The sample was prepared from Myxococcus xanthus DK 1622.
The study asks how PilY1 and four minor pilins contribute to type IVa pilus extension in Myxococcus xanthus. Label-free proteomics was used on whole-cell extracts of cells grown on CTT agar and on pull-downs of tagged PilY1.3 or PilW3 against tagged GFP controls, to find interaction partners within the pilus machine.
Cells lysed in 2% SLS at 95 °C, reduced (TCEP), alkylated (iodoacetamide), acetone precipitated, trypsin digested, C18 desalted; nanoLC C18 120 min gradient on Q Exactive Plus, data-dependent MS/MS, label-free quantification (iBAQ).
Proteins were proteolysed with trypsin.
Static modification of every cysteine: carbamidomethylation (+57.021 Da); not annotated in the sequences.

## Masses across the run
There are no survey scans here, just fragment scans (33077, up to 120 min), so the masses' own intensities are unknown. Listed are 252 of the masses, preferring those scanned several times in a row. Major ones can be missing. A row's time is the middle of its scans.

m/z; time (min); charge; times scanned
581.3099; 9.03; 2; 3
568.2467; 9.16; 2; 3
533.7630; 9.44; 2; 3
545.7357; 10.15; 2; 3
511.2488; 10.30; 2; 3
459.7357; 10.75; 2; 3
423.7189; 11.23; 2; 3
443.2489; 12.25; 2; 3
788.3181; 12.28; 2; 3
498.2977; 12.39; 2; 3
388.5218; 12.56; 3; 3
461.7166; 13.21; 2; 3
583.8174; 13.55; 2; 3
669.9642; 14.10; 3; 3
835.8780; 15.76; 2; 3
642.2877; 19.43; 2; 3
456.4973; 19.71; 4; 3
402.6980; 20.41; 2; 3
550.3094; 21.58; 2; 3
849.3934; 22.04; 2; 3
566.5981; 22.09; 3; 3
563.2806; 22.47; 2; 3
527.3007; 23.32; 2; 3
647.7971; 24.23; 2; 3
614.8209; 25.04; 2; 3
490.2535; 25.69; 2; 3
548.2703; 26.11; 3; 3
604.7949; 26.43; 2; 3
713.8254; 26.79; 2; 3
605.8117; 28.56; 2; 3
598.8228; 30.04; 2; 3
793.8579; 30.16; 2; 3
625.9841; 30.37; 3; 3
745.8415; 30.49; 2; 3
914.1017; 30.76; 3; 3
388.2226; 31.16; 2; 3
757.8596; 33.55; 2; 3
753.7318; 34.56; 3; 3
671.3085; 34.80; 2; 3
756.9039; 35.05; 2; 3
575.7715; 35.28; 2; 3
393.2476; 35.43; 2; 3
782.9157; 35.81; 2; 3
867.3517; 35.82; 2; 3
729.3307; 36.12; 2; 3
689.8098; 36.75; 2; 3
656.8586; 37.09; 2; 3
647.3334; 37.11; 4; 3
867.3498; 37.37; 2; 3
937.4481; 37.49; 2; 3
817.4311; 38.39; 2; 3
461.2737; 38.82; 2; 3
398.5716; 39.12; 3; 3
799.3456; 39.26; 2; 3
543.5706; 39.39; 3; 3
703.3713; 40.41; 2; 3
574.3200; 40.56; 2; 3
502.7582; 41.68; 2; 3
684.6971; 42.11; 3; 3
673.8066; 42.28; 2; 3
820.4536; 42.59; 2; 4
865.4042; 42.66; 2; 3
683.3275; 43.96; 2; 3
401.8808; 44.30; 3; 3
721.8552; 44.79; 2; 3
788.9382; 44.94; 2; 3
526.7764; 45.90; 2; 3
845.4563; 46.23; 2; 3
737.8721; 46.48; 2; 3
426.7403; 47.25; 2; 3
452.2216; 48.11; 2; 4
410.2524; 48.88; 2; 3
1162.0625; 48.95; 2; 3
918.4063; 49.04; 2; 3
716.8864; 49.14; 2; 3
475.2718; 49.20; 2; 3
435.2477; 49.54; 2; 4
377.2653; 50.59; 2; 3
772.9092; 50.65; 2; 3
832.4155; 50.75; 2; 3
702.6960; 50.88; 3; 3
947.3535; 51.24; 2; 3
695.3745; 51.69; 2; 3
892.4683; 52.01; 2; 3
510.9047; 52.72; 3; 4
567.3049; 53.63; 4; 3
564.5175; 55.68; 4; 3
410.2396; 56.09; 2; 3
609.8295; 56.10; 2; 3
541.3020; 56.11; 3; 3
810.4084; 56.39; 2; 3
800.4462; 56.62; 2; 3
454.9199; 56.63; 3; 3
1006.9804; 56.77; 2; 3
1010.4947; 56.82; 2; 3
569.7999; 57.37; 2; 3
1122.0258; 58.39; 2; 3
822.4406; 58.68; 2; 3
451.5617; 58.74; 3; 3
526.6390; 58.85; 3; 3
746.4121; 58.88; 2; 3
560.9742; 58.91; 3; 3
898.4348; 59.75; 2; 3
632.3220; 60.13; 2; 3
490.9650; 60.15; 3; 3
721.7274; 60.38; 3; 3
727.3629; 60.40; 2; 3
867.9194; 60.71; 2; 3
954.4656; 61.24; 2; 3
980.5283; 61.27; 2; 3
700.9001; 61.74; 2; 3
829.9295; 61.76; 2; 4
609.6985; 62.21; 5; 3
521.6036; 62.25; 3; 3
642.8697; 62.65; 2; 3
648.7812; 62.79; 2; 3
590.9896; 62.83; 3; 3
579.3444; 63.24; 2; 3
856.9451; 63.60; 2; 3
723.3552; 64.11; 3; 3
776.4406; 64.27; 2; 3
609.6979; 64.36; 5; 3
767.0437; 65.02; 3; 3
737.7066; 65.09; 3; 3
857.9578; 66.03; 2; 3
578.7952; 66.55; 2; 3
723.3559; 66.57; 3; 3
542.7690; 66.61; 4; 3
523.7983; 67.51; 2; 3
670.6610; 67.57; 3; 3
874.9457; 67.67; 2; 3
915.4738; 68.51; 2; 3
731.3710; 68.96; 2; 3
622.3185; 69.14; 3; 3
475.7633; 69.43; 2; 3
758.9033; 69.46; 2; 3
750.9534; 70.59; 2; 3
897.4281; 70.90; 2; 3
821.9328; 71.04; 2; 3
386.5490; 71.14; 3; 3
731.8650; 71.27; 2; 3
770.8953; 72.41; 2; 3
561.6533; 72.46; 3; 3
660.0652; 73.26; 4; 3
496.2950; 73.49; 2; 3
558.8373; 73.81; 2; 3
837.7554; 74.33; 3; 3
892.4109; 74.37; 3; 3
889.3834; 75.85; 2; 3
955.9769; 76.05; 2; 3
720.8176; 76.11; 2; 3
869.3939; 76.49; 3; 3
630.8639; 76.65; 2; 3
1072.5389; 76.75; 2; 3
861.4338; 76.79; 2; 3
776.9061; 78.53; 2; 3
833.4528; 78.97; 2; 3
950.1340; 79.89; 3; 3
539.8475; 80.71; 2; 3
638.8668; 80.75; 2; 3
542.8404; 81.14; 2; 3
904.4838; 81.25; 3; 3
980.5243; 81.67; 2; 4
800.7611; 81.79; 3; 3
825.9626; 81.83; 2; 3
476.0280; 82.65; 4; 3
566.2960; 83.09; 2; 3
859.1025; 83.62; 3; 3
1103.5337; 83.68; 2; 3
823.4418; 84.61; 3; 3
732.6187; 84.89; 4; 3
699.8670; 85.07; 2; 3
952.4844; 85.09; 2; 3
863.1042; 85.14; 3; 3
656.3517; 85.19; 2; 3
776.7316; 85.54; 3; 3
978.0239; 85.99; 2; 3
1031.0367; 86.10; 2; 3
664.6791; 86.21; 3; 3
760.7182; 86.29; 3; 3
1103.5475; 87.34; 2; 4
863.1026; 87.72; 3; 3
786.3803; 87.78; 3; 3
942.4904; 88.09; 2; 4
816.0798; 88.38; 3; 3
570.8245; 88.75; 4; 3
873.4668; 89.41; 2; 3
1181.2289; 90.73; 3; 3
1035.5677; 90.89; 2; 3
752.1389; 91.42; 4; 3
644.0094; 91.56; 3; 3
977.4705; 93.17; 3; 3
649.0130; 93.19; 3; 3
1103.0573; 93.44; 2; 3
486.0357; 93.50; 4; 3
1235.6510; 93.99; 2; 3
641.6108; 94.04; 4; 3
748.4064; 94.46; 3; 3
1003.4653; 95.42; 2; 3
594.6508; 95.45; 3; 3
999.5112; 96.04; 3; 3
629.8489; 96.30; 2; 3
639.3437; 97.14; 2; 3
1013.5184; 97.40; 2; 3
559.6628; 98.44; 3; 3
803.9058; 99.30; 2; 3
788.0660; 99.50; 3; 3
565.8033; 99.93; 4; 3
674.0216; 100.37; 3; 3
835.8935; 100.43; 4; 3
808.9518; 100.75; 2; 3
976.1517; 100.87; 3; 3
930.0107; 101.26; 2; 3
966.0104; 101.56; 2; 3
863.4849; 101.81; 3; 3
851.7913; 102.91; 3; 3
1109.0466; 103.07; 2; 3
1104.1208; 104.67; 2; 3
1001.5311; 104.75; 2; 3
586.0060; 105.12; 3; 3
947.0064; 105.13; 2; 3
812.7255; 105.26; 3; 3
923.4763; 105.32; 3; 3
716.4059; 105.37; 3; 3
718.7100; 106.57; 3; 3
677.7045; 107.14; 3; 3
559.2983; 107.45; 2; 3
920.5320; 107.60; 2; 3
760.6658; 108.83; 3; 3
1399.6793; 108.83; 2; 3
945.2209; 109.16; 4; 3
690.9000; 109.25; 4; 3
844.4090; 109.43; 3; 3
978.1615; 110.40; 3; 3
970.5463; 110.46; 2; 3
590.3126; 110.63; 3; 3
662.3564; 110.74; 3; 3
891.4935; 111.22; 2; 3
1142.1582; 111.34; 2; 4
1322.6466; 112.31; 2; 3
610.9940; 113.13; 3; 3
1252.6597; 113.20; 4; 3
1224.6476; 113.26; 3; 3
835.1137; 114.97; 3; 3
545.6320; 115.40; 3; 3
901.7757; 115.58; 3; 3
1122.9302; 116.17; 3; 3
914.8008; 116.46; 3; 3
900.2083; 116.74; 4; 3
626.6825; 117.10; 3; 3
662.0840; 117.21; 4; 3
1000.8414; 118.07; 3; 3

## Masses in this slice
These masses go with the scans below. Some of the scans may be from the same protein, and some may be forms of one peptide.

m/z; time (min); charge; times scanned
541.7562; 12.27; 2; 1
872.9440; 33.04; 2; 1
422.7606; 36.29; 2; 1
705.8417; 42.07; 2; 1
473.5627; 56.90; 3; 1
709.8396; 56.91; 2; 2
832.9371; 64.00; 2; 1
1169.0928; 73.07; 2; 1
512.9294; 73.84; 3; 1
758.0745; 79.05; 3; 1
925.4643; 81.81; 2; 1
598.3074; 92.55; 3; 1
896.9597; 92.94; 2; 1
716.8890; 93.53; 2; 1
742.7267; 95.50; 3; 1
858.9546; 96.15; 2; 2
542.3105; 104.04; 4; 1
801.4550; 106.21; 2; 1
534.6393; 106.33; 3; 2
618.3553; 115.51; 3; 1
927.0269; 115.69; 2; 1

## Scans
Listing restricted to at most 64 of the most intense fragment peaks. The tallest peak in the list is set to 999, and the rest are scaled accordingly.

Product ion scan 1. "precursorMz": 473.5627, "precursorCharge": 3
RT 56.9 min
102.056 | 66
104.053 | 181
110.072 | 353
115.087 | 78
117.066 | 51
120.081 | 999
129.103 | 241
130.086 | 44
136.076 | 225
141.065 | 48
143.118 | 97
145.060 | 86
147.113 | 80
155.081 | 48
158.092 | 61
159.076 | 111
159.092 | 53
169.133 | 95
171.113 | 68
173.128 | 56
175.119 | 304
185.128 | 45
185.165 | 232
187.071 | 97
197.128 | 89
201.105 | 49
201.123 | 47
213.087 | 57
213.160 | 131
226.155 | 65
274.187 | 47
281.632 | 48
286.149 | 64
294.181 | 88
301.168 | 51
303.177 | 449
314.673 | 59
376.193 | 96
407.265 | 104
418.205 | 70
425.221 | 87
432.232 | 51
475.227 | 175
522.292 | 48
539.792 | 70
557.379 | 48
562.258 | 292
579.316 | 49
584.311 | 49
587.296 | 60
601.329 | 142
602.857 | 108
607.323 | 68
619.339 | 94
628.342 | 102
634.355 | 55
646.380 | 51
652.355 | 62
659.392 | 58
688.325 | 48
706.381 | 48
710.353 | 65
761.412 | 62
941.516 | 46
Top hit: MPPVIDGFSGDQR
Estimated confidence: 99%
Peak assignments: M immonium = 104.053, F immonium = 120.081, y1-NH3 = 158.092, y1 = 175.119, a2 = 201.105, y5++ = 281.632, y2-NH3 = 286.149, int. PPV = 294.181, y2 = 303.177, int. PPVI = 407.265, y3 = 418.205, b4 = 425.221, y4 = 475.227, int. PPVID = 522.292, y5 = 562.258, int. PPVIDG = 579.316, b7 = 710.353

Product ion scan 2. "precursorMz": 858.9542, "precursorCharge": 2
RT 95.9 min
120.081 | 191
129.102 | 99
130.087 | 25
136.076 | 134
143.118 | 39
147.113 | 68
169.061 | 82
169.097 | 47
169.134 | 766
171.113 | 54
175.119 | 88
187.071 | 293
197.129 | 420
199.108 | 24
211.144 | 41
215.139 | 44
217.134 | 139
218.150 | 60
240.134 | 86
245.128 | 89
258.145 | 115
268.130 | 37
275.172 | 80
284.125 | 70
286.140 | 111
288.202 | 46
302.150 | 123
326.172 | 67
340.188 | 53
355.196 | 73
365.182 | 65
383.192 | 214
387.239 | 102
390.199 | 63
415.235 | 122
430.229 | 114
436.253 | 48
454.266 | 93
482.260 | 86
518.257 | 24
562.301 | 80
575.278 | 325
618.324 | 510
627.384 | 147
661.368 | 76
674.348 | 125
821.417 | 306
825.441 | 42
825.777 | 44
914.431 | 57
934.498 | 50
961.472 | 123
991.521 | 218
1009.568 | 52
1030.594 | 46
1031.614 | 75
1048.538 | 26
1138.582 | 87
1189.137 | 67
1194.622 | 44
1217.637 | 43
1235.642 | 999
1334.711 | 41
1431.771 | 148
Top hit: EGVPVPFGIFVGQDQK
Estimated confidence: 99%
Peak assignments: F immonium = 120.081, y1-H2O = 129.102, y1-NH3 = 130.087, int. GI-CO = 143.118, y1 = 147.113, b2-H2O = 169.061, int. VP-CO = 169.134, int. GI = 171.113, b2 = 187.071, int. VP = 197.129, int. PF-CO = 217.134, int. PF = 245.128, a3 = 258.145, b3-H2O = 268.130, y2 = 275.172, b3 = 286.140, int. PFG = 302.150, a4 = 355.196, b4-H2O = 365.182, b4 = 383.192, y3 = 390.199, int. PFGI = 415.235, a5 = 454.266, b5 = 482.260, y4 = 518.257, int. PFGIF = 562.301, y5 = 575.278, y11++ = 618.324, int. PFGIFV = 661.368, y6 = 674.348, y7 = 821.417, y8 = 934.498, y9 = 991.521, y10 = 1138.582, y11-H2O = 1217.637, y11 = 1235.642, y12 = 1334.711, y13 = 1431.771

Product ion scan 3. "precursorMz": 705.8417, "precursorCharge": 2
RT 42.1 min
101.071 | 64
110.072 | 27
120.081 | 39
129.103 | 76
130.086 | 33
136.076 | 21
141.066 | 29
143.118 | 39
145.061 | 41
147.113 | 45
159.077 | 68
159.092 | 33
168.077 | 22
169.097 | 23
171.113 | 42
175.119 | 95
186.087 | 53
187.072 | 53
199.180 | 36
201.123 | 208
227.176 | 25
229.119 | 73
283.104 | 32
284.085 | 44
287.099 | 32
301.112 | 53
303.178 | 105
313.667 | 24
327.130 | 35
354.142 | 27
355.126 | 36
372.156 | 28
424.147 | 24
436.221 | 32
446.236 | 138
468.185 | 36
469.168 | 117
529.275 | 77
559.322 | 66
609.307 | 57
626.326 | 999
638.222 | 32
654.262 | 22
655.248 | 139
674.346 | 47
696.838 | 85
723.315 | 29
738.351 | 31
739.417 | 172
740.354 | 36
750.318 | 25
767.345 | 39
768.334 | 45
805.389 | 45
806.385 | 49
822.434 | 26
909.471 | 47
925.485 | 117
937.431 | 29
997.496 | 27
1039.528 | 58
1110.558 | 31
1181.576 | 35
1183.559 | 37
Top hit: QGDANWLPPEQR
Estimated confidence: 99%
Peak assignments: a1 = 101.071, int. DA-CO = 159.077, W immonium = 159.092, b2-H2O = 168.077, y1 = 175.119, b2 = 186.087, int. DA = 187.072, b3-H2O = 283.104, b3-NH3 = 284.085, b3 = 301.112, y2 = 303.178, b4-H2O = 354.142, b4-NH3 = 355.126, b4 = 372.156, b5-H2O = 468.185, b5-NH3 = 469.168, y4 = 529.275, y5-NH3 = 609.307, y5 = 626.326, b6-H2O = 654.262, b6-NH3 = 655.248, prec-H2O++ = 696.838, y6 = 739.417, b7-H2O = 767.345, b7-NH3 = 768.334, y7 = 925.485, y8 = 1039.528, y9 = 1110.558
Further peaks fit a co-eluting peptide: DISGQSTSVVSAMK (2+), giving y1 = 147.113, b2 = 229.119, y4 = 436.221, y8 = 822.434, y9 = 909.471, y12 = 1181.576

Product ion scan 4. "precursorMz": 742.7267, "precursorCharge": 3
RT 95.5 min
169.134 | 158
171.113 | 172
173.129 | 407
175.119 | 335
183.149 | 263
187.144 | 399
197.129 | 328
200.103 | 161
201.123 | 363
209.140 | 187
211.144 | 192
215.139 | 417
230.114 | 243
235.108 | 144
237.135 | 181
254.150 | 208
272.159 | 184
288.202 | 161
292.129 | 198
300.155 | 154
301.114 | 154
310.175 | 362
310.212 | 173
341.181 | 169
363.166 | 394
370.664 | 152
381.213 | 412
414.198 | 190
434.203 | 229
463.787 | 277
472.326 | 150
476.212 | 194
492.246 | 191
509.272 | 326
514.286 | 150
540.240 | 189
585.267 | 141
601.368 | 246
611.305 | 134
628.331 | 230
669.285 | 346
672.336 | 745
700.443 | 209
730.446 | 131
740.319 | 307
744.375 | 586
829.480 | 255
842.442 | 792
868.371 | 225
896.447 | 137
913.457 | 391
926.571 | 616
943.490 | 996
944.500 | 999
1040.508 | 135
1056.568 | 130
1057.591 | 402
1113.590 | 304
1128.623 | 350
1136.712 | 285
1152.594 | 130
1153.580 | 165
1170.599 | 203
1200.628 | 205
Top hit: LTLGENIGDLSGLTVAYQAYK
Estimated confidence: 99%
Peak assignments: a2 = 187.144, b2-H2O = 197.129, b2 = 215.139, int. TLG-H2O = 254.150, int. TLG = 272.159, int. LGE = 300.155, int. GEN = 301.114, y2 = 310.175, b3-H2O = 310.212, int. AYQ = 363.166, y3 = 381.213, int. LGEN = 414.198, int. AYQA = 434.203, y4-NH3 = 492.246, y4 = 509.272, b5 = 514.286, b6-NH3 = 611.305, b6 = 628.331, y5 = 672.336, y7 = 842.442, b9 = 913.457, y8 = 943.490, y9 = 1056.568, prec++ = 1113.590, b12-H2O = 1152.594, b12-NH3 = 1153.580, b12 = 1170.599, y11 = 1200.628
Further peaks fit a co-eluting peptide: HVSESEAQTQALDEVEALLR (3+), giving y1 = 175.119, b2 = 237.135, y2 = 288.202, y4 = 472.326, b5 = 540.240, y5 = 601.368, b6 = 669.285, b7 = 740.319, y7 = 829.480, y8 = 944.500, y9 = 1057.591, y10 = 1128.623

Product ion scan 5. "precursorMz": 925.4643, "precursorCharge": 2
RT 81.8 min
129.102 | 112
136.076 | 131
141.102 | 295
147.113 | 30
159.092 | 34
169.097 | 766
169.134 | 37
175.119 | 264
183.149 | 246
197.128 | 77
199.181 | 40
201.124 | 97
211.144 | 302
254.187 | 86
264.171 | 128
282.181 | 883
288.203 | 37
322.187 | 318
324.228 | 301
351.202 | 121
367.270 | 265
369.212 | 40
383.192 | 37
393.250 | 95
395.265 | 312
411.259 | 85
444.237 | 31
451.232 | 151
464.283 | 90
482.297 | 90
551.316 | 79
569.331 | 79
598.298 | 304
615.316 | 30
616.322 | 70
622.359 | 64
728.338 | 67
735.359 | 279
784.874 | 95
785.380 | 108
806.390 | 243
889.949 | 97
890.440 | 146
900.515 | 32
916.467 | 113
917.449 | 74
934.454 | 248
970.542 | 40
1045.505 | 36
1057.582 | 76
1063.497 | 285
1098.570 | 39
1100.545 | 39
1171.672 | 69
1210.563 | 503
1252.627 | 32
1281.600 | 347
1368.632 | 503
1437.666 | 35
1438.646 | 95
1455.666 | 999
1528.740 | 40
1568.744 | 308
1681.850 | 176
Top hit: APLLSSAFEQAHFEFR
Estimated confidence: 99%
Peak assignments: a2 = 141.102, b2 = 169.097, y1 = 175.119, int. PL-CO = 183.149, int. LS = 201.124, int. PL = 211.144, a3 = 254.187, b3-H2O = 264.171, b3 = 282.181, y2 = 322.187, int. PLL = 324.228, a4 = 367.270, b4 = 395.265, int. PLLS = 411.259, y3 = 451.232, b5-H2O = 464.283, b5 = 482.297, b6-H2O = 551.316, b6 = 569.331, y4 = 598.298, b7-H2O = 622.359, y12++ = 728.338, y5 = 735.359, y13++ = 784.874, y13++ M+1 = 785.380, y6 = 806.390, y15++ = 889.949, y7 = 934.454, y8 = 1063.497, y9 = 1210.563, b12 = 1252.627, y10 = 1281.600, y11 = 1368.632, y12-H2O = 1437.666, y12-NH3 = 1438.646, y12 = 1455.666, b14 = 1528.740, y13 = 1568.744

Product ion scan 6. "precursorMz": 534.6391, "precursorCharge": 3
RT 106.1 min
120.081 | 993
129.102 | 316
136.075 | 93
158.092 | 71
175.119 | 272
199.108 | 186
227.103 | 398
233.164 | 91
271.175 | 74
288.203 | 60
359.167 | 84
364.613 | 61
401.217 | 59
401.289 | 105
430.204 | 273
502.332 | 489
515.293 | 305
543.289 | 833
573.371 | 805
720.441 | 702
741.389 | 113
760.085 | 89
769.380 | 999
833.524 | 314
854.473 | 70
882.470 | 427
Top hit: RSDALPELFATLLR
Estimated confidence: 99%
Peak assignments: F immonium = 120.081, y1-NH3 = 158.092, y1 = 175.119, int. PE-CO = 199.108, int. PE = 227.103, y2-NH3 = 271.175, y2 = 288.203, b3 = 359.167, y3 = 401.289, b4 = 430.204, y4 = 502.332, a5 = 515.293, b5 = 543.289, y5 = 573.371, y6 = 720.441, a7 = 741.389, b7 = 769.380, y7 = 833.524, a8 = 854.473, b8 = 882.470

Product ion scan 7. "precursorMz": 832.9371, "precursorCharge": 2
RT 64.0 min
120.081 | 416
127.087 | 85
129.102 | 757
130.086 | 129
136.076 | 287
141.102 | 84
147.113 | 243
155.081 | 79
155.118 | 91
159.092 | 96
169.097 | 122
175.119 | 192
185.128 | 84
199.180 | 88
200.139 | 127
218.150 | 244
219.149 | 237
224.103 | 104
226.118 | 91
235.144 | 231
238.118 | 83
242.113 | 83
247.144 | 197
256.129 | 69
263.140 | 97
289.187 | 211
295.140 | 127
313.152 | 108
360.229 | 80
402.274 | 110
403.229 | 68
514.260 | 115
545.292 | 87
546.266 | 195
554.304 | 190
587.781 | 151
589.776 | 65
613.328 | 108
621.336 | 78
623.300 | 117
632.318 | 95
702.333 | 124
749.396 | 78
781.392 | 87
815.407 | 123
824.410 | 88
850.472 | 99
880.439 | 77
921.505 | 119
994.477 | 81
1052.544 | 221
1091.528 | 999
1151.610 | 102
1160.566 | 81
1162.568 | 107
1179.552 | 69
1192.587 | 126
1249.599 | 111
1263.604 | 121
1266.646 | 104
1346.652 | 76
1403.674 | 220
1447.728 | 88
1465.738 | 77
Top hit: KAAQDVMAFETALAAK
Estimated confidence: 99%
Peak assignments: F immonium = 120.081, y1-H2O = 129.102, y1-NH3 = 130.086, y1 = 147.113, int. AL = 185.128, b2 = 200.139, y2 = 218.150, y3 = 289.187, y4 = 402.274, b5 = 514.260, b10++ = 546.266, b11-H2O++ = 587.781, b6 = 613.328, b12-H2O++ = 623.300, b8 = 815.407, y8 = 850.472, y9 = 921.505, y10 = 1052.544, b10 = 1091.528, y11 = 1151.610, y12-NH3 = 1249.599, b12 = 1263.604, y12 = 1266.646, b14 = 1447.728, y14 = 1465.738
Further peaks fit a co-eluting peptide: YVGPSAPNMQAFVER (2+), giving y1 = 175.119, b2 = 263.140, y3 = 403.229, y5 = 621.336, y6 = 749.396, y7 = 880.439, y8 = 994.477, y10 = 1162.568, y12 = 1346.652, y13 = 1403.674

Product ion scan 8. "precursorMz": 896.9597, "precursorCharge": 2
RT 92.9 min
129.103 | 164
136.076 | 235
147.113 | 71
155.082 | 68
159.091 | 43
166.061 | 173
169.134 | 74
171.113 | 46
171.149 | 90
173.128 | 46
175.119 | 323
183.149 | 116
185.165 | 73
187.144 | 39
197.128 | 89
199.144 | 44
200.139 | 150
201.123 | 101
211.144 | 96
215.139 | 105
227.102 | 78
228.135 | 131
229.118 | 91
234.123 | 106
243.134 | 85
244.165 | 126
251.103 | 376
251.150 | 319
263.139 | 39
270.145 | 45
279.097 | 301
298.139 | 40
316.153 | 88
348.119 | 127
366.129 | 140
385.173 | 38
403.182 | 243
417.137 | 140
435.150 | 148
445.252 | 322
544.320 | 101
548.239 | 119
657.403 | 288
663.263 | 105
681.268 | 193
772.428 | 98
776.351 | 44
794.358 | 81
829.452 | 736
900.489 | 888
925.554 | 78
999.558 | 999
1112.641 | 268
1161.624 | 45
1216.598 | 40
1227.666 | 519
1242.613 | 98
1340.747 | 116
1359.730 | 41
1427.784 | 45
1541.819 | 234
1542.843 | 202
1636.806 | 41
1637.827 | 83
Top hit: DYSSLDIVAGDLVGNVR
Estimated confidence: 99%
Peak assignments: Y immonium = 136.076, int. VA = 171.113, int. SL-CO = 173.128, y1 = 175.119, int. SL = 201.123, int. VAG = 228.135, int. LD = 229.118, a2 = 251.103, b2 = 279.097, int. SLD-H2O = 298.139, int. SLD = 316.153, b3-H2O = 348.119, b3 = 366.129, int. SSLD = 403.182, b4-H2O = 435.150, y4 = 445.252, y5 = 544.320, b5-H2O = 548.239, y6 = 657.403, b6-H2O = 663.263, b6 = 681.268, y7 = 772.428, b7-H2O = 776.351, b7 = 794.358, y8 = 829.452, y9 = 900.489, y10 = 999.558, y11 = 1112.641, y12 = 1227.666, y13 = 1340.747, y14 = 1427.784

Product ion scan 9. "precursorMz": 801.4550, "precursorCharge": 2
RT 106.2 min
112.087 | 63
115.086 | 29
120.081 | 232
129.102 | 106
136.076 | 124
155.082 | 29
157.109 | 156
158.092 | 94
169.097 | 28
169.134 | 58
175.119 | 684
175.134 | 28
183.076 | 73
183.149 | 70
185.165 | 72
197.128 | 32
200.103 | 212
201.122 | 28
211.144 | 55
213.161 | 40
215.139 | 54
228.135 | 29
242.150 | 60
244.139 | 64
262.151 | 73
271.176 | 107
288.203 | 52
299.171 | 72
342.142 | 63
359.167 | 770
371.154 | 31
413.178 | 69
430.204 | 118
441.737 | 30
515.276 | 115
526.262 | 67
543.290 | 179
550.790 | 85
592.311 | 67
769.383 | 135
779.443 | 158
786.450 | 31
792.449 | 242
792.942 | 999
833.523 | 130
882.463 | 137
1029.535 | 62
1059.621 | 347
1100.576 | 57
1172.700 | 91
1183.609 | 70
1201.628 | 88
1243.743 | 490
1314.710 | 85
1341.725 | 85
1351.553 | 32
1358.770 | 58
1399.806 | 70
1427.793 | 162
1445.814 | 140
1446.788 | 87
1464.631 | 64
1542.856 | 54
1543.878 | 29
Same neutral mass as scan 6, in a different charge state and at about the same time. Recurring here: that scan's b3, b4, b5, b7, b8, y1, y2 and y7.
Top hit: RSDALPELFATLLR
Estimated confidence: 99%
Peak assignments: R-NH3 immonium = 112.087, F immonium = 120.081, y1-H2O = 157.109, y1-NH3 = 158.092, y1 = 175.119, int. LP-CO = 183.149, int. TL-H2O = 197.128, int. LP = 211.144, int. TL = 215.139, b2 = 244.139, y2-NH3 = 271.176, y2 = 288.203, b3-NH3 = 342.142, b3 = 359.167, b4-NH3 = 413.178, b4 = 430.204, b8++ = 441.737, b9++ = 515.276, b5-NH3 = 526.262, b5 = 543.290, b10++ = 550.790, b11-H2O++ = 592.311, b7 = 769.383, prec-H2O++ = 792.449, prec-NH3++ = 792.942, y7 = 833.523, b8 = 882.463, b9 = 1029.535, y9 = 1059.621, b10 = 1100.576, y10 = 1172.700, b11-H2O = 1183.609, b11 = 1201.628, y11 = 1243.743, b12 = 1314.710, y12 = 1358.770, b13 = 1427.793, y13 = 1445.814

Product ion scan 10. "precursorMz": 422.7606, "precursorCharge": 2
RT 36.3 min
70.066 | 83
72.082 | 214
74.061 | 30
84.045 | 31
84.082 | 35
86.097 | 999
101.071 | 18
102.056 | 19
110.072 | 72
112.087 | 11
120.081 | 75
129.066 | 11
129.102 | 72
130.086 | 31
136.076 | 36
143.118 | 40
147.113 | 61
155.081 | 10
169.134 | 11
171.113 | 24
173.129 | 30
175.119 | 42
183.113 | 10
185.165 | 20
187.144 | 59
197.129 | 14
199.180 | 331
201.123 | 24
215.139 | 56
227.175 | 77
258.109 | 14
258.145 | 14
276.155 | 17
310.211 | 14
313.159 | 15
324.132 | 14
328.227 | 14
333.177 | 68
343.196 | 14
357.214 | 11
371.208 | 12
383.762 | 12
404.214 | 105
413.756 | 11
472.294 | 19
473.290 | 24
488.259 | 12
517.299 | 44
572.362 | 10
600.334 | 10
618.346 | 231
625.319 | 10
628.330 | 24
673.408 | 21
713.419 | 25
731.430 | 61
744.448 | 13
Top hit: LLTLAGEK
Estimated confidence: 99%
Peak assignments: T immonium = 74.061, E-H2O immonium = 84.045, K-NH3 immonium = 84.082, L/I immonium = 86.097, int. AG-CO = 101.071, E immonium = 102.056, int. AG = 129.066, y1-H2O = 129.102, y1-NH3 = 130.086, y1 = 147.113, int. LT-CO = 187.144, int. LT-H2O = 197.129, a2 = 199.180, int. LT = 215.139, b2 = 227.175, int. AGE = 258.109, y2-H2O = 258.145, y2 = 276.155, b3-H2O = 310.211, b3 = 328.227, y3 = 333.177, int. TLAG = 343.196, y7-H2O++ = 357.214, y4 = 404.214, prec-H2O++ = 413.756, y5 = 517.299, y6-H2O = 600.334, y6 = 618.346, y7-H2O = 713.419, y7 = 731.430

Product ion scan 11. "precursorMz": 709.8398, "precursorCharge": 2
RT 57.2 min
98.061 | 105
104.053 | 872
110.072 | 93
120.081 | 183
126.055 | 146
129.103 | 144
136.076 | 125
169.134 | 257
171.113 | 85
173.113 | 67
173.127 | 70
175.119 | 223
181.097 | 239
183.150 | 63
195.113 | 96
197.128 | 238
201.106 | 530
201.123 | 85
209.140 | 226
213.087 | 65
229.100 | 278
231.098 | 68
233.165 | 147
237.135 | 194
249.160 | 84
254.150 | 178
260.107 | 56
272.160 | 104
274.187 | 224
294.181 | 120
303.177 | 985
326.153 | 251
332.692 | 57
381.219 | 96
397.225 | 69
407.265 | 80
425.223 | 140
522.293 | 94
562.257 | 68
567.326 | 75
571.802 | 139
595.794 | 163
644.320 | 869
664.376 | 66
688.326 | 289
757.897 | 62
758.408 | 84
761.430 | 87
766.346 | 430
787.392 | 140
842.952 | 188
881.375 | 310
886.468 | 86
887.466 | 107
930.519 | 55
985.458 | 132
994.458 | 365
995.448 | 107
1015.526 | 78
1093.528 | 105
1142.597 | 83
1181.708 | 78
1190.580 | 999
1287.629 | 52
The same neutral mass as scan 1, in a different charge state and at about the same time. The peaks in common include scan 1's b4, y1, y2 and y5.
Top hit: MPPVIDGFSGDQR
Estimated confidence: 99%
Peak assignments: M immonium = 104.053, F immonium = 120.081, int. PV-CO = 169.134, y1 = 175.119, int. PP = 195.113, int. PV = 197.128, a2 = 201.106, b2 = 229.100, int. PPV = 294.181, y2 = 303.177, b3 = 326.153, a4 = 397.225, int. PPVI = 407.265, b4 = 425.223, int. PPVID = 522.293, y5 = 562.257, y11++ = 595.794, y12++ = 644.320, y7 = 766.346, y8 = 881.375, y9 = 994.458, y10 = 1093.528, y11 = 1190.580, y12 = 1287.629
Further peaks fit a co-eluting peptide: ASLMQVVPSDDVR (2+), giving b3 = 272.160, y2 = 274.187, y6 = 688.326, y7 = 787.392, y8 = 886.468

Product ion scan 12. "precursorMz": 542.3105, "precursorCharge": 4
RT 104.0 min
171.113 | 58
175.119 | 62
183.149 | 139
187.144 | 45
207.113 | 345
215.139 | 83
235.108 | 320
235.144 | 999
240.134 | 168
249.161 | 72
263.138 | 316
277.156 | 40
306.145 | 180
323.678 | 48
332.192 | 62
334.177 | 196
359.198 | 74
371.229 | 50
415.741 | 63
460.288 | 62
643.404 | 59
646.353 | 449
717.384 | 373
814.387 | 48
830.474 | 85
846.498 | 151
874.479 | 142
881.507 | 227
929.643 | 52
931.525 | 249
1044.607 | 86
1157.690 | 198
Top hit: AAYVAYIEKLLTLAGEKNAK
Estimated confidence: 99%
Peak assignments: int. VA = 171.113, int. LT-CO = 187.144, int. AY-CO = 207.113, int. LT = 215.139, int. AY = 235.108, int. YV-CO = 235.144, int. YI-CO = 249.161, int. YV = 263.138, int. YI = 277.156, b3 = 306.145, y6++ = 323.678, y3 = 332.192, int. AYV = 334.177, y7++ = 359.198, int. IEK = 371.229, y8++ = 415.741, y4 = 460.288, y12++ = 643.404, y6 = 646.353, y7 = 717.384, y8 = 830.474, y16++ = 881.507, y9 = 931.525, y10 = 1044.607, y11 = 1157.690

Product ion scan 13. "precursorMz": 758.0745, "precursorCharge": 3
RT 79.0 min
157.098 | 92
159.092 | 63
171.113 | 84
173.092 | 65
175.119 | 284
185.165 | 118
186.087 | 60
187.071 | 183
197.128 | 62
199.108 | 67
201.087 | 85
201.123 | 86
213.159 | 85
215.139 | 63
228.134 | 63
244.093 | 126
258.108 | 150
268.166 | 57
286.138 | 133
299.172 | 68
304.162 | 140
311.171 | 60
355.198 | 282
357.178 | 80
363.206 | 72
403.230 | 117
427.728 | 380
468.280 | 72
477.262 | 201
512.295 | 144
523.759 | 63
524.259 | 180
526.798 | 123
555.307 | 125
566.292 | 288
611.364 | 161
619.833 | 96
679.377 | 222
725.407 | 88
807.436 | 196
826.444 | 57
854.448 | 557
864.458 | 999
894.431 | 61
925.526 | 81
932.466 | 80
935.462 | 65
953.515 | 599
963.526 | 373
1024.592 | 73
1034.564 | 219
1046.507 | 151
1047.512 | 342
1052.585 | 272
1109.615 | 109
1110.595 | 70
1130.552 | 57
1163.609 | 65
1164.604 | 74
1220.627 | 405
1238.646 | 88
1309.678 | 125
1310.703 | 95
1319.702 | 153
Top hit: RGVAQVNEVVGEAVGQLYVER
Estimated confidence: 99%
Peak assignments: int. GV = 157.098, int. VA = 171.113, int. EA-CO = 173.092, y1 = 175.119, int. GQ = 186.087, int. GE = 187.071, int. EA = 201.087, int. QV = 228.134, int. NE = 244.093, int. GEA = 258.108, int. VGE = 286.138, int. VAQ = 299.172, y2 = 304.162, int. VGEA = 357.178, b7++ = 363.206, y3 = 403.230, b8++ = 427.728, b9++ = 477.262, b5 = 512.295, b10++ = 526.798, b11++ = 555.307, y4 = 566.292, b6 = 611.364, b12++ = 619.833, y5 = 679.377, b7 = 725.407, y6 = 807.436, b8 = 854.448, y7 = 864.458, a9 = 925.526, b9 = 953.515, y8 = 963.526, a10 = 1024.592, y9 = 1034.564, b10 = 1052.585, b11 = 1109.615, y10 = 1163.609, y10 M+1 = 1164.604, y11 = 1220.627, b12 = 1238.646, b13 = 1309.678, y12 = 1319.702

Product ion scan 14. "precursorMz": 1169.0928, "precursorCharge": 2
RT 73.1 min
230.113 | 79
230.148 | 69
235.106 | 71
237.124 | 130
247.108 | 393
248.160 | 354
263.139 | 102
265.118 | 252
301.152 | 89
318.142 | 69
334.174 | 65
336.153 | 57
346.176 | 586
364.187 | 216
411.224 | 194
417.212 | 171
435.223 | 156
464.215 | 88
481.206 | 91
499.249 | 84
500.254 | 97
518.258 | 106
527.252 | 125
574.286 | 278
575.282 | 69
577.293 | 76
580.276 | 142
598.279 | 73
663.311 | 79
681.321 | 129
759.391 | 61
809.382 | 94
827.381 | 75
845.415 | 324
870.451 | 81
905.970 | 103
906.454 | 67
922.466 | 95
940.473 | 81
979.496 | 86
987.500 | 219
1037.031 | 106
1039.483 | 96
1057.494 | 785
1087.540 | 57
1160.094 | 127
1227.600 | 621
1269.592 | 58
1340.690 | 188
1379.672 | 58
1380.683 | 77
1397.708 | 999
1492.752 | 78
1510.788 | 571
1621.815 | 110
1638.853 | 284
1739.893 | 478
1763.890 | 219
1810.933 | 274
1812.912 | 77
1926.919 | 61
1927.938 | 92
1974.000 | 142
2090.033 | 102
Top hit: YTVYATQLGLGLPDRDYYTK
Estimated confidence: 99%
Peak assignments: int. TQ = 230.113, y2-H2O = 230.148, int. YA = 235.106, a2 = 237.124, b2-H2O = 247.108, y2 = 248.160, int. VY = 263.139, b2 = 265.118, int. ATQ = 301.152, int. YAT-H2O = 318.142, int. VYA = 334.174, int. YAT = 336.153, b3-H2O = 346.176, b3 = 364.187, y3 = 411.224, int. TVYA = 435.223, int. YATQ = 464.215, b4 = 527.252, y4 = 574.286, b5-H2O = 580.276, b5 = 598.279, b6-H2O = 681.321, b7-H2O = 809.382, y6 = 845.415, y15++ = 870.451, y16++ = 905.970, b8-H2O = 922.466, b8 = 940.473, b9-H2O = 979.496, y17++ = 987.500, y18++ = 1037.031, y8-H2O = 1039.483, y8 = 1057.494, prec-H2O++ = 1160.094, y10 = 1227.600, y11 = 1340.690, y12-NH3 = 1380.683, y12 = 1397.708, b14 = 1492.752, y13 = 1510.788, y14-NH3 = 1621.815, y14 = 1638.853, y15 = 1739.893, b16 = 1763.890, y16 = 1810.933, y17 = 1974.000, b18 = 2090.033

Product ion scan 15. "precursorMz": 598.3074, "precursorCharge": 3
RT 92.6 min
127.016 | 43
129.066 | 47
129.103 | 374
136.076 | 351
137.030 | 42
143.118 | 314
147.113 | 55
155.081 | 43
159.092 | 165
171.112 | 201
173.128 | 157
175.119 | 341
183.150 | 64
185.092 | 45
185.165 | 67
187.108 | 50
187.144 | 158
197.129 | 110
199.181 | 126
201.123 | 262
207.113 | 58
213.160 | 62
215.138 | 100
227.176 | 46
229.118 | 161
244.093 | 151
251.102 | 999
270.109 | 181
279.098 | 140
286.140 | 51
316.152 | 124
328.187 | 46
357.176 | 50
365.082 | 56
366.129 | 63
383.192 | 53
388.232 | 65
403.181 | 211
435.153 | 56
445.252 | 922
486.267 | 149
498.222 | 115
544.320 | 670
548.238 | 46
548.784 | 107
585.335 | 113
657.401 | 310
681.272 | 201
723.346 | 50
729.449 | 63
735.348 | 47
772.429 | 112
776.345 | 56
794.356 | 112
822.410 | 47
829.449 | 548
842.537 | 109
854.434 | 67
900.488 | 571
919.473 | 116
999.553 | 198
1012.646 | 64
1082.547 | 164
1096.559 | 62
The same neutral mass as scan 8, in a different charge state and at about the same time. The peaks in common include that scan's y1, y4, y5, y6, y7, y8, y9 and y10.
Top hit: DYSSLDIVAGDLVGNVR
Estimated confidence: 99%
Peak assignments: int. AG = 129.066, Y immonium = 136.076, int. VA-CO = 143.118, int. VA = 171.112, int. SL-CO = 173.128, y1 = 175.119, int. IV-CO = 185.165, int. SL = 201.123, int. IV = 213.160, int. LD = 229.118, int. AGD = 244.093, a2 = 251.102, b2 = 279.098, int. GDL = 286.140, int. SLD = 316.152, int. DIV = 328.187, int. AGDL = 357.176, b3 = 366.129, y3 = 388.232, int. SSLD = 403.181, b4-H2O = 435.153, y4 = 445.252, y5 = 544.320, b5-H2O = 548.238, y6 = 657.401, b6 = 681.272, y7 = 772.429, b7-H2O = 776.345, b7 = 794.356, y8 = 829.449, y9 = 900.488, y10 = 999.553

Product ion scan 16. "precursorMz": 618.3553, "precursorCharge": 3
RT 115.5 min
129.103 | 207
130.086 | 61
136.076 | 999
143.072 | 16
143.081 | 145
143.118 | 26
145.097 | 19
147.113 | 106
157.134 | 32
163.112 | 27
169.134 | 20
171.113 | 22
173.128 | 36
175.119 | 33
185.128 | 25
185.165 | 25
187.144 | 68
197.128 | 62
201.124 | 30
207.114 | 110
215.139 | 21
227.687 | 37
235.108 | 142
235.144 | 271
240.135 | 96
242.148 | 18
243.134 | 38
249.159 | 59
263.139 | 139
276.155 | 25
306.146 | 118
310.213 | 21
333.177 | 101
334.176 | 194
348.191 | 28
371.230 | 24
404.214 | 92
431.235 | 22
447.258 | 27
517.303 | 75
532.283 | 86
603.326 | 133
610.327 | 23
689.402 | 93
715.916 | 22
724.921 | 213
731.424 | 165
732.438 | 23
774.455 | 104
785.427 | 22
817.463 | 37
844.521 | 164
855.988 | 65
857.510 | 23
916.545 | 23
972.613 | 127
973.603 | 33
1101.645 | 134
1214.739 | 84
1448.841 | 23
Compared with scan 12, this peptide measures about 313.17 Da lighter. Recurring here: that scan's b3. Shifted by that mass: that scan's y6 to 333.177 (y3 here), y7 to 404.214 (y4 here), y8 to 517.303 (y5 here), y10 to 731.424 (y7 here), y11 to 844.521 (y8 here).
Top hit: AAYVAYIEKLLTLAGEK
Estimated confidence: 99%
Peak assignments: y1-H2O = 129.103, y1-NH3 = 130.086, Y immonium = 136.076, b2 = 143.081, int. VA-CO = 143.118, y1 = 147.113, int. LA-CO = 157.134, int. VA = 171.113, int. LA = 185.128, int. LT-CO = 187.144, int. LT-H2O = 197.128, int. AY-CO = 207.114, int. LT = 215.139, int. AY = 235.108, int. YV-CO = 235.144, int. LAG = 242.148, int. IE = 243.134, int. YV = 263.139, y2 = 276.155, b3 = 306.146, y3 = 333.177, int. AYV = 334.176, int. AYI = 348.191, int. IEK = 371.230, y4 = 404.214, int. VAYI = 447.258, y5 = 517.303, y12++ = 689.402, y13-H2O++ = 715.916, y13++ = 724.921, y7 = 731.424, y14++ = 774.455, y8 = 844.521, y15++ = 855.988, y9 = 972.613, y10 = 1101.645, y11 = 1214.739, y13 = 1448.841

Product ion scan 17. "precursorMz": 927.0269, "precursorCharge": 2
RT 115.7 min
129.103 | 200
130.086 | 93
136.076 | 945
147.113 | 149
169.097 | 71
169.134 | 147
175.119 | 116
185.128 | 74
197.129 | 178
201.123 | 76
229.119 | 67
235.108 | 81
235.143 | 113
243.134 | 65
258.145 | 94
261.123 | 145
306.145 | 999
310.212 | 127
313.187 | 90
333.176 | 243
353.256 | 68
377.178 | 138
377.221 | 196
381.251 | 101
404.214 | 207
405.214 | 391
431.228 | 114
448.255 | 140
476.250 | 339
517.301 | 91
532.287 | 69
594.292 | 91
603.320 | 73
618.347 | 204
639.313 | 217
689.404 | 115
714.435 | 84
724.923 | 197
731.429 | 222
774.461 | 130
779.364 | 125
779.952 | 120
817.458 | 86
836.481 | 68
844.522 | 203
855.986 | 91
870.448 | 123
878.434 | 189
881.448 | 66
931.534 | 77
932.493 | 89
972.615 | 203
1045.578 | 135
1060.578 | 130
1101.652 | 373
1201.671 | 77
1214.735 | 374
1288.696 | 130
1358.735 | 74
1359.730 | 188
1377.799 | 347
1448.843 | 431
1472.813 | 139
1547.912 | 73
The same neutral mass as scan 16, at another charge and at about the same time. Recurring here: that scan's y9, y10, y11, y12++, y13, y13++, y14++ and y15++.
Top hit: AAYVAYIEKLLTLAGEK
Estimated confidence: 99%
Peak assignments: y1-H2O = 129.103, y1-NH3 = 130.086, Y immonium = 136.076, y1 = 147.113, int. LA = 185.128, int. AY = 235.108, int. IE = 243.134, y2-H2O = 258.145, b3 = 306.145, y3 = 333.176, a4 = 377.221, y4 = 404.214, b4 = 405.214, a5 = 448.255, b5 = 476.250, y5 = 517.301, y6 = 618.347, b6 = 639.313, y12++ = 689.404, y13++ = 724.923, y7 = 731.429, y14++ = 774.461, y8 = 844.522, y15++ = 855.986, b8 = 881.448, y9 = 972.615, y10 = 1101.652, y11 = 1214.735, y12 = 1377.799, y13 = 1448.843, y14 = 1547.912

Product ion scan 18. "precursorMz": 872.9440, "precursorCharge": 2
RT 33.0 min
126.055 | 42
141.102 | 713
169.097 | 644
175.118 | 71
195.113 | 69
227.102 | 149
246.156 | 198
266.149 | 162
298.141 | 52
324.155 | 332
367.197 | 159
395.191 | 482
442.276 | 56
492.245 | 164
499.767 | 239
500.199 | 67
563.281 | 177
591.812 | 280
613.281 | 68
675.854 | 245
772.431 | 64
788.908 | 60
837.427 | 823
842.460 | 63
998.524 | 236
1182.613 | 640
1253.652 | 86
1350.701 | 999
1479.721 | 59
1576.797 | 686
Top hit: APPEPAPSPEATSAPVAR
Estimated confidence: 99%
Peak assignments: a2 = 141.102, b2 = 169.097, y1 = 175.118, int. PP = 195.113, int. PE = 227.102, y2 = 246.156, b3 = 266.149, int. EPA = 298.141, int. PPE = 324.155, a4 = 367.197, b4 = 395.191, y4 = 442.276, b5 = 492.245, y10++ = 499.767, b6 = 563.281, y12++ = 591.812, y14++ = 675.854, y8 = 772.431, y16++ = 788.908, y17++ = 837.427, y10 = 998.524, y12 = 1182.613, y13 = 1253.652, y14 = 1350.701, y16 = 1576.797

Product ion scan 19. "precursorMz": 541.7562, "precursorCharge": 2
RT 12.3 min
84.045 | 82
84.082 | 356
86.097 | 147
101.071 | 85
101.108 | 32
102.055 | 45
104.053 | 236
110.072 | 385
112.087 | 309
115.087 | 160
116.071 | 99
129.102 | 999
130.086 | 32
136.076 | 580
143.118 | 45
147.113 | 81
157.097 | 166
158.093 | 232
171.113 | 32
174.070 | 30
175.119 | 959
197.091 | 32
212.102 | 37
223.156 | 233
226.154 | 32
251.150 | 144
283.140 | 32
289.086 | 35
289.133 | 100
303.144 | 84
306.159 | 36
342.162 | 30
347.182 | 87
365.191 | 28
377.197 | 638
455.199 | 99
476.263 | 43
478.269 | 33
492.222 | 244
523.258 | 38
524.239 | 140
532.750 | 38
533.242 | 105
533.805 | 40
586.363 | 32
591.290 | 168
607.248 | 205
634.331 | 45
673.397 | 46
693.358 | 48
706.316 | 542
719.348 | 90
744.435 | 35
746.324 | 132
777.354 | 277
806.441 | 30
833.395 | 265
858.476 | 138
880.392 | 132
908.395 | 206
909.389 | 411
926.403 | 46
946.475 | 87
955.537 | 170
Top hit: GVYRDDAMR
Estimated confidence: 99%
Peak assignments: M immonium = 104.053, R-NH3 immonium = 112.087, a2 = 129.102, Y immonium = 136.076, b2 = 157.097, y1-NH3 = 158.093, y1 = 175.119, y2-NH3 = 289.133, y2 = 306.159, y3 = 377.197, y7-NH3++ = 455.199, b4 = 476.263, y4 = 492.222, prec-H2O++ = 532.750, prec-NH3++ = 533.242, b5 = 591.290, y5 = 607.248, b6 = 706.316, y6-NH3 = 746.324, b7 = 777.354, a8 = 880.392, b8 = 908.395, y7-NH3 = 909.389, y7 = 926.403
Further peaks fit a co-eluting peptide: KPNASVAVAAR (2+), giving b2 = 226.154, y6 = 586.363, y7 = 673.397, y8 = 744.435, y9 = 858.476, y10 = 955.537

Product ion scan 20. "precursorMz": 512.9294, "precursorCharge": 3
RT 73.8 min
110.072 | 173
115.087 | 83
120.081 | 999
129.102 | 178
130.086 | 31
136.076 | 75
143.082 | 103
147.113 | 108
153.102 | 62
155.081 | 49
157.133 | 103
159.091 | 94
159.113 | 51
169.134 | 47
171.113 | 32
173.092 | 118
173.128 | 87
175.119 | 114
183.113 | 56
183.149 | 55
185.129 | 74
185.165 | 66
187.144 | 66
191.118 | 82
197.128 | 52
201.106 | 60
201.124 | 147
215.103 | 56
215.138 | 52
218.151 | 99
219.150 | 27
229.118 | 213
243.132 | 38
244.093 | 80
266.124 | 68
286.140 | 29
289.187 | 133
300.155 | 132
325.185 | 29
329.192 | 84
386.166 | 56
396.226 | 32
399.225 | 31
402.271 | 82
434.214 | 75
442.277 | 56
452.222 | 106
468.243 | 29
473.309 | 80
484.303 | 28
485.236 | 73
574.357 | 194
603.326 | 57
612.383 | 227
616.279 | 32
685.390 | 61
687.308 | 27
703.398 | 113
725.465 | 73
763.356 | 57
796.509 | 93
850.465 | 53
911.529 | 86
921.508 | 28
Against scan 7, the neutral mass is about 128.09 Da lighter. The peaks in common include scan 7's y1, y2, y3, y4, y8 and y9. Shifted by that mass: that scan's b5 to 386.166 (b4 here), b6 to 485.236 (b5 here), b8 to 687.308 (b7 here).
Top hit: AAQDVMAFETALAAK
Estimated confidence: 99%
Peak assignments: a2 = 115.087, F immonium = 120.081, y1-H2O = 129.102, y1-NH3 = 130.086, b2 = 143.082, y1 = 147.113, int. TA-H2O = 155.081, int. AL-CO = 157.133, int. TA = 173.092, int. AL = 185.129, y2-NH3 = 201.124, int. DV = 215.103, y2 = 218.151, int. QD = 244.093, y3 = 289.187, b4 = 386.166, y4 = 402.271, y5 = 473.309, b5 = 485.236, y6 = 574.357, b6 = 616.279, y7-H2O = 685.390, b7 = 687.308, y7 = 703.398, y8 = 850.465, y9 = 921.508
Further peaks fit a co-eluting peptide: LDALGLLGPR (2+), giving y1 = 175.119, b2 = 229.118, b3 = 300.155, y3 = 329.192, y4 = 442.277, y6 = 612.383, y7 = 725.465, y8 = 796.509, y9 = 911.529

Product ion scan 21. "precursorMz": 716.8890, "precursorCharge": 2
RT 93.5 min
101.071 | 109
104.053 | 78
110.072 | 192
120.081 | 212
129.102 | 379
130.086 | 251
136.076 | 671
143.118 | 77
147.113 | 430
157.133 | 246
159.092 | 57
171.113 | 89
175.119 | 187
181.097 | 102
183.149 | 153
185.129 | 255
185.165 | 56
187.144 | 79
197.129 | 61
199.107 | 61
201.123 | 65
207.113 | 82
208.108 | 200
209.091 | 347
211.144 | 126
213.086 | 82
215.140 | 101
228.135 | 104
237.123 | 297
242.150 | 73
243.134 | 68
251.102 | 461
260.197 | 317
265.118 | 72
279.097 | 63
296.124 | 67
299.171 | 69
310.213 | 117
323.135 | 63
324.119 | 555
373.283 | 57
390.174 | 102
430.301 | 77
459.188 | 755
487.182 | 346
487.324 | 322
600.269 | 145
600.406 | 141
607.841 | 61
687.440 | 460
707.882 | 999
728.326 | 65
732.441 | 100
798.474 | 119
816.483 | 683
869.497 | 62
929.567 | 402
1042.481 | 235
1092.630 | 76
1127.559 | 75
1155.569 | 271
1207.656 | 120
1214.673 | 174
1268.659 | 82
Top hit: QPDYLESLGGLLK
Estimated confidence: 99%
Peak assignments: a1 = 101.071, y1-H2O = 129.102, y1-NH3 = 130.086, Y immonium = 136.076, int. LG-CO = 143.118, y1 = 147.113, int. LG = 171.113, int. SL = 201.123, b2-H2O = 208.108, b2-NH3 = 209.091, int. PD = 213.086, int. LE-CO = 215.140, int. LGG = 228.135, int. LE = 243.134, int. DY-CO = 251.102, y2 = 260.197, int. DY = 279.097, b3-H2O = 323.135, b3-NH3 = 324.119, y3 = 373.283, y4 = 430.301, b4-NH3 = 487.182, y5 = 487.324, b5-NH3 = 600.269, y6 = 600.406, y7 = 687.440, prec-H2O++ = 707.882, b6-H2O = 728.326, y8-H2O = 798.474, y8 = 816.483, y9 = 929.567, b10-H2O = 1042.481, y10 = 1092.630, b11-H2O = 1155.569, y11 = 1207.656, b12-H2O = 1268.659

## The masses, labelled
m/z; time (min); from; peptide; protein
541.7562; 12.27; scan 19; GVYRDDAMR; Peptidase, M13 (Neprilysin) family (Q1D7L0)
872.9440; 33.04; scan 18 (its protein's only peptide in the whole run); APPEPAPSPEATSAPVAR; cheB5 (rests on one peptide)
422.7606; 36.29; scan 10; LLTLAGEK; Peptidase, M13 (Neprilysin) family (Q1D7L0)
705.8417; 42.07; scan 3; QGDANWLPPEQR; Peptidase, M13 (Neprilysin) family (Q1D7L0)
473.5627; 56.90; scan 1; MPPVIDGFSGDQR; Peptidase, M13 (Neprilysin) family (Q1D7L0)
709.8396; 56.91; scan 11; MPPVIDGFSGDQR; Peptidase, M13 (Neprilysin) family (Q1D7L0)
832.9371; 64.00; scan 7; KAAQDVMAFETALAAK; Peptidase, M13 (Neprilysin) family (Q1D7L0)
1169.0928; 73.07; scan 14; YTVYATQLGLGLPDRDYYTK; Peptidase, M13 (Neprilysin) family (Q1D7L0)
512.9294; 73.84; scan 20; AAQDVMAFETALAAK; Peptidase, M13 (Neprilysin) family (Q1D7L0)
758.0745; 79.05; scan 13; RGVAQVNEVVGEAVGQLYVER; Peptidase, M13 (Neprilysin) family (Q1D7L0)
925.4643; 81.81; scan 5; APLLSSAFEQAHFEFR; Peptidase, M13 (Neprilysin) family (Q1D7L0)
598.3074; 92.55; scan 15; DYSSLDIVAGDLVGNVR; Peptidase, M13 (Neprilysin) family (Q1D7L0)
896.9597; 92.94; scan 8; DYSSLDIVAGDLVGNVR; Peptidase, M13 (Neprilysin) family (Q1D7L0)
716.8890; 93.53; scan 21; QPDYLESLGGLLK; Peptidase, M13 (Neprilysin) family (Q1D7L0)
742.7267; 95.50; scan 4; LTLGENIGDLSGLTVAYQAYK; Peptidase, M13 (Neprilysin) family (Q1D7L0)
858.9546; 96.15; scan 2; EGVPVPFGIFVGQDQK; Peptidase, M13 (Neprilysin) family (Q1D7L0)
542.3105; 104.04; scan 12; AAYVAYIEKLLTLAGEKNAK; Peptidase, M13 (Neprilysin) family (Q1D7L0)
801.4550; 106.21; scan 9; RSDALPELFATLLR; Peptidase, M13 (Neprilysin) family (Q1D7L0)
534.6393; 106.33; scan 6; RSDALPELFATLLR; Peptidase, M13 (Neprilysin) family (Q1D7L0)
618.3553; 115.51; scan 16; AAYVAYIEKLLTLAGEK; Peptidase, M13 (Neprilysin) family (Q1D7L0)
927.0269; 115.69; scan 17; AAYVAYIEKLLTLAGEK; Peptidase, M13 (Neprilysin) family (Q1D7L0)

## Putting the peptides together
- Scans 1, 2, 3, 4, 5, 6, 7, 8, 9, 10, 11, 12, 13, 14, 15, 16, 17, 19, 20 and 21: 16 peptides of Peptidase, M13 (Neprilysin) family (MXAN_3160, Q1D7L0). These scans cover residues 163-192, 197-216, 226-261, 311-323, 343-358, 374-394, 452-468, 597-617, 624-636, 647-655 and 688-699 of its 703 residues.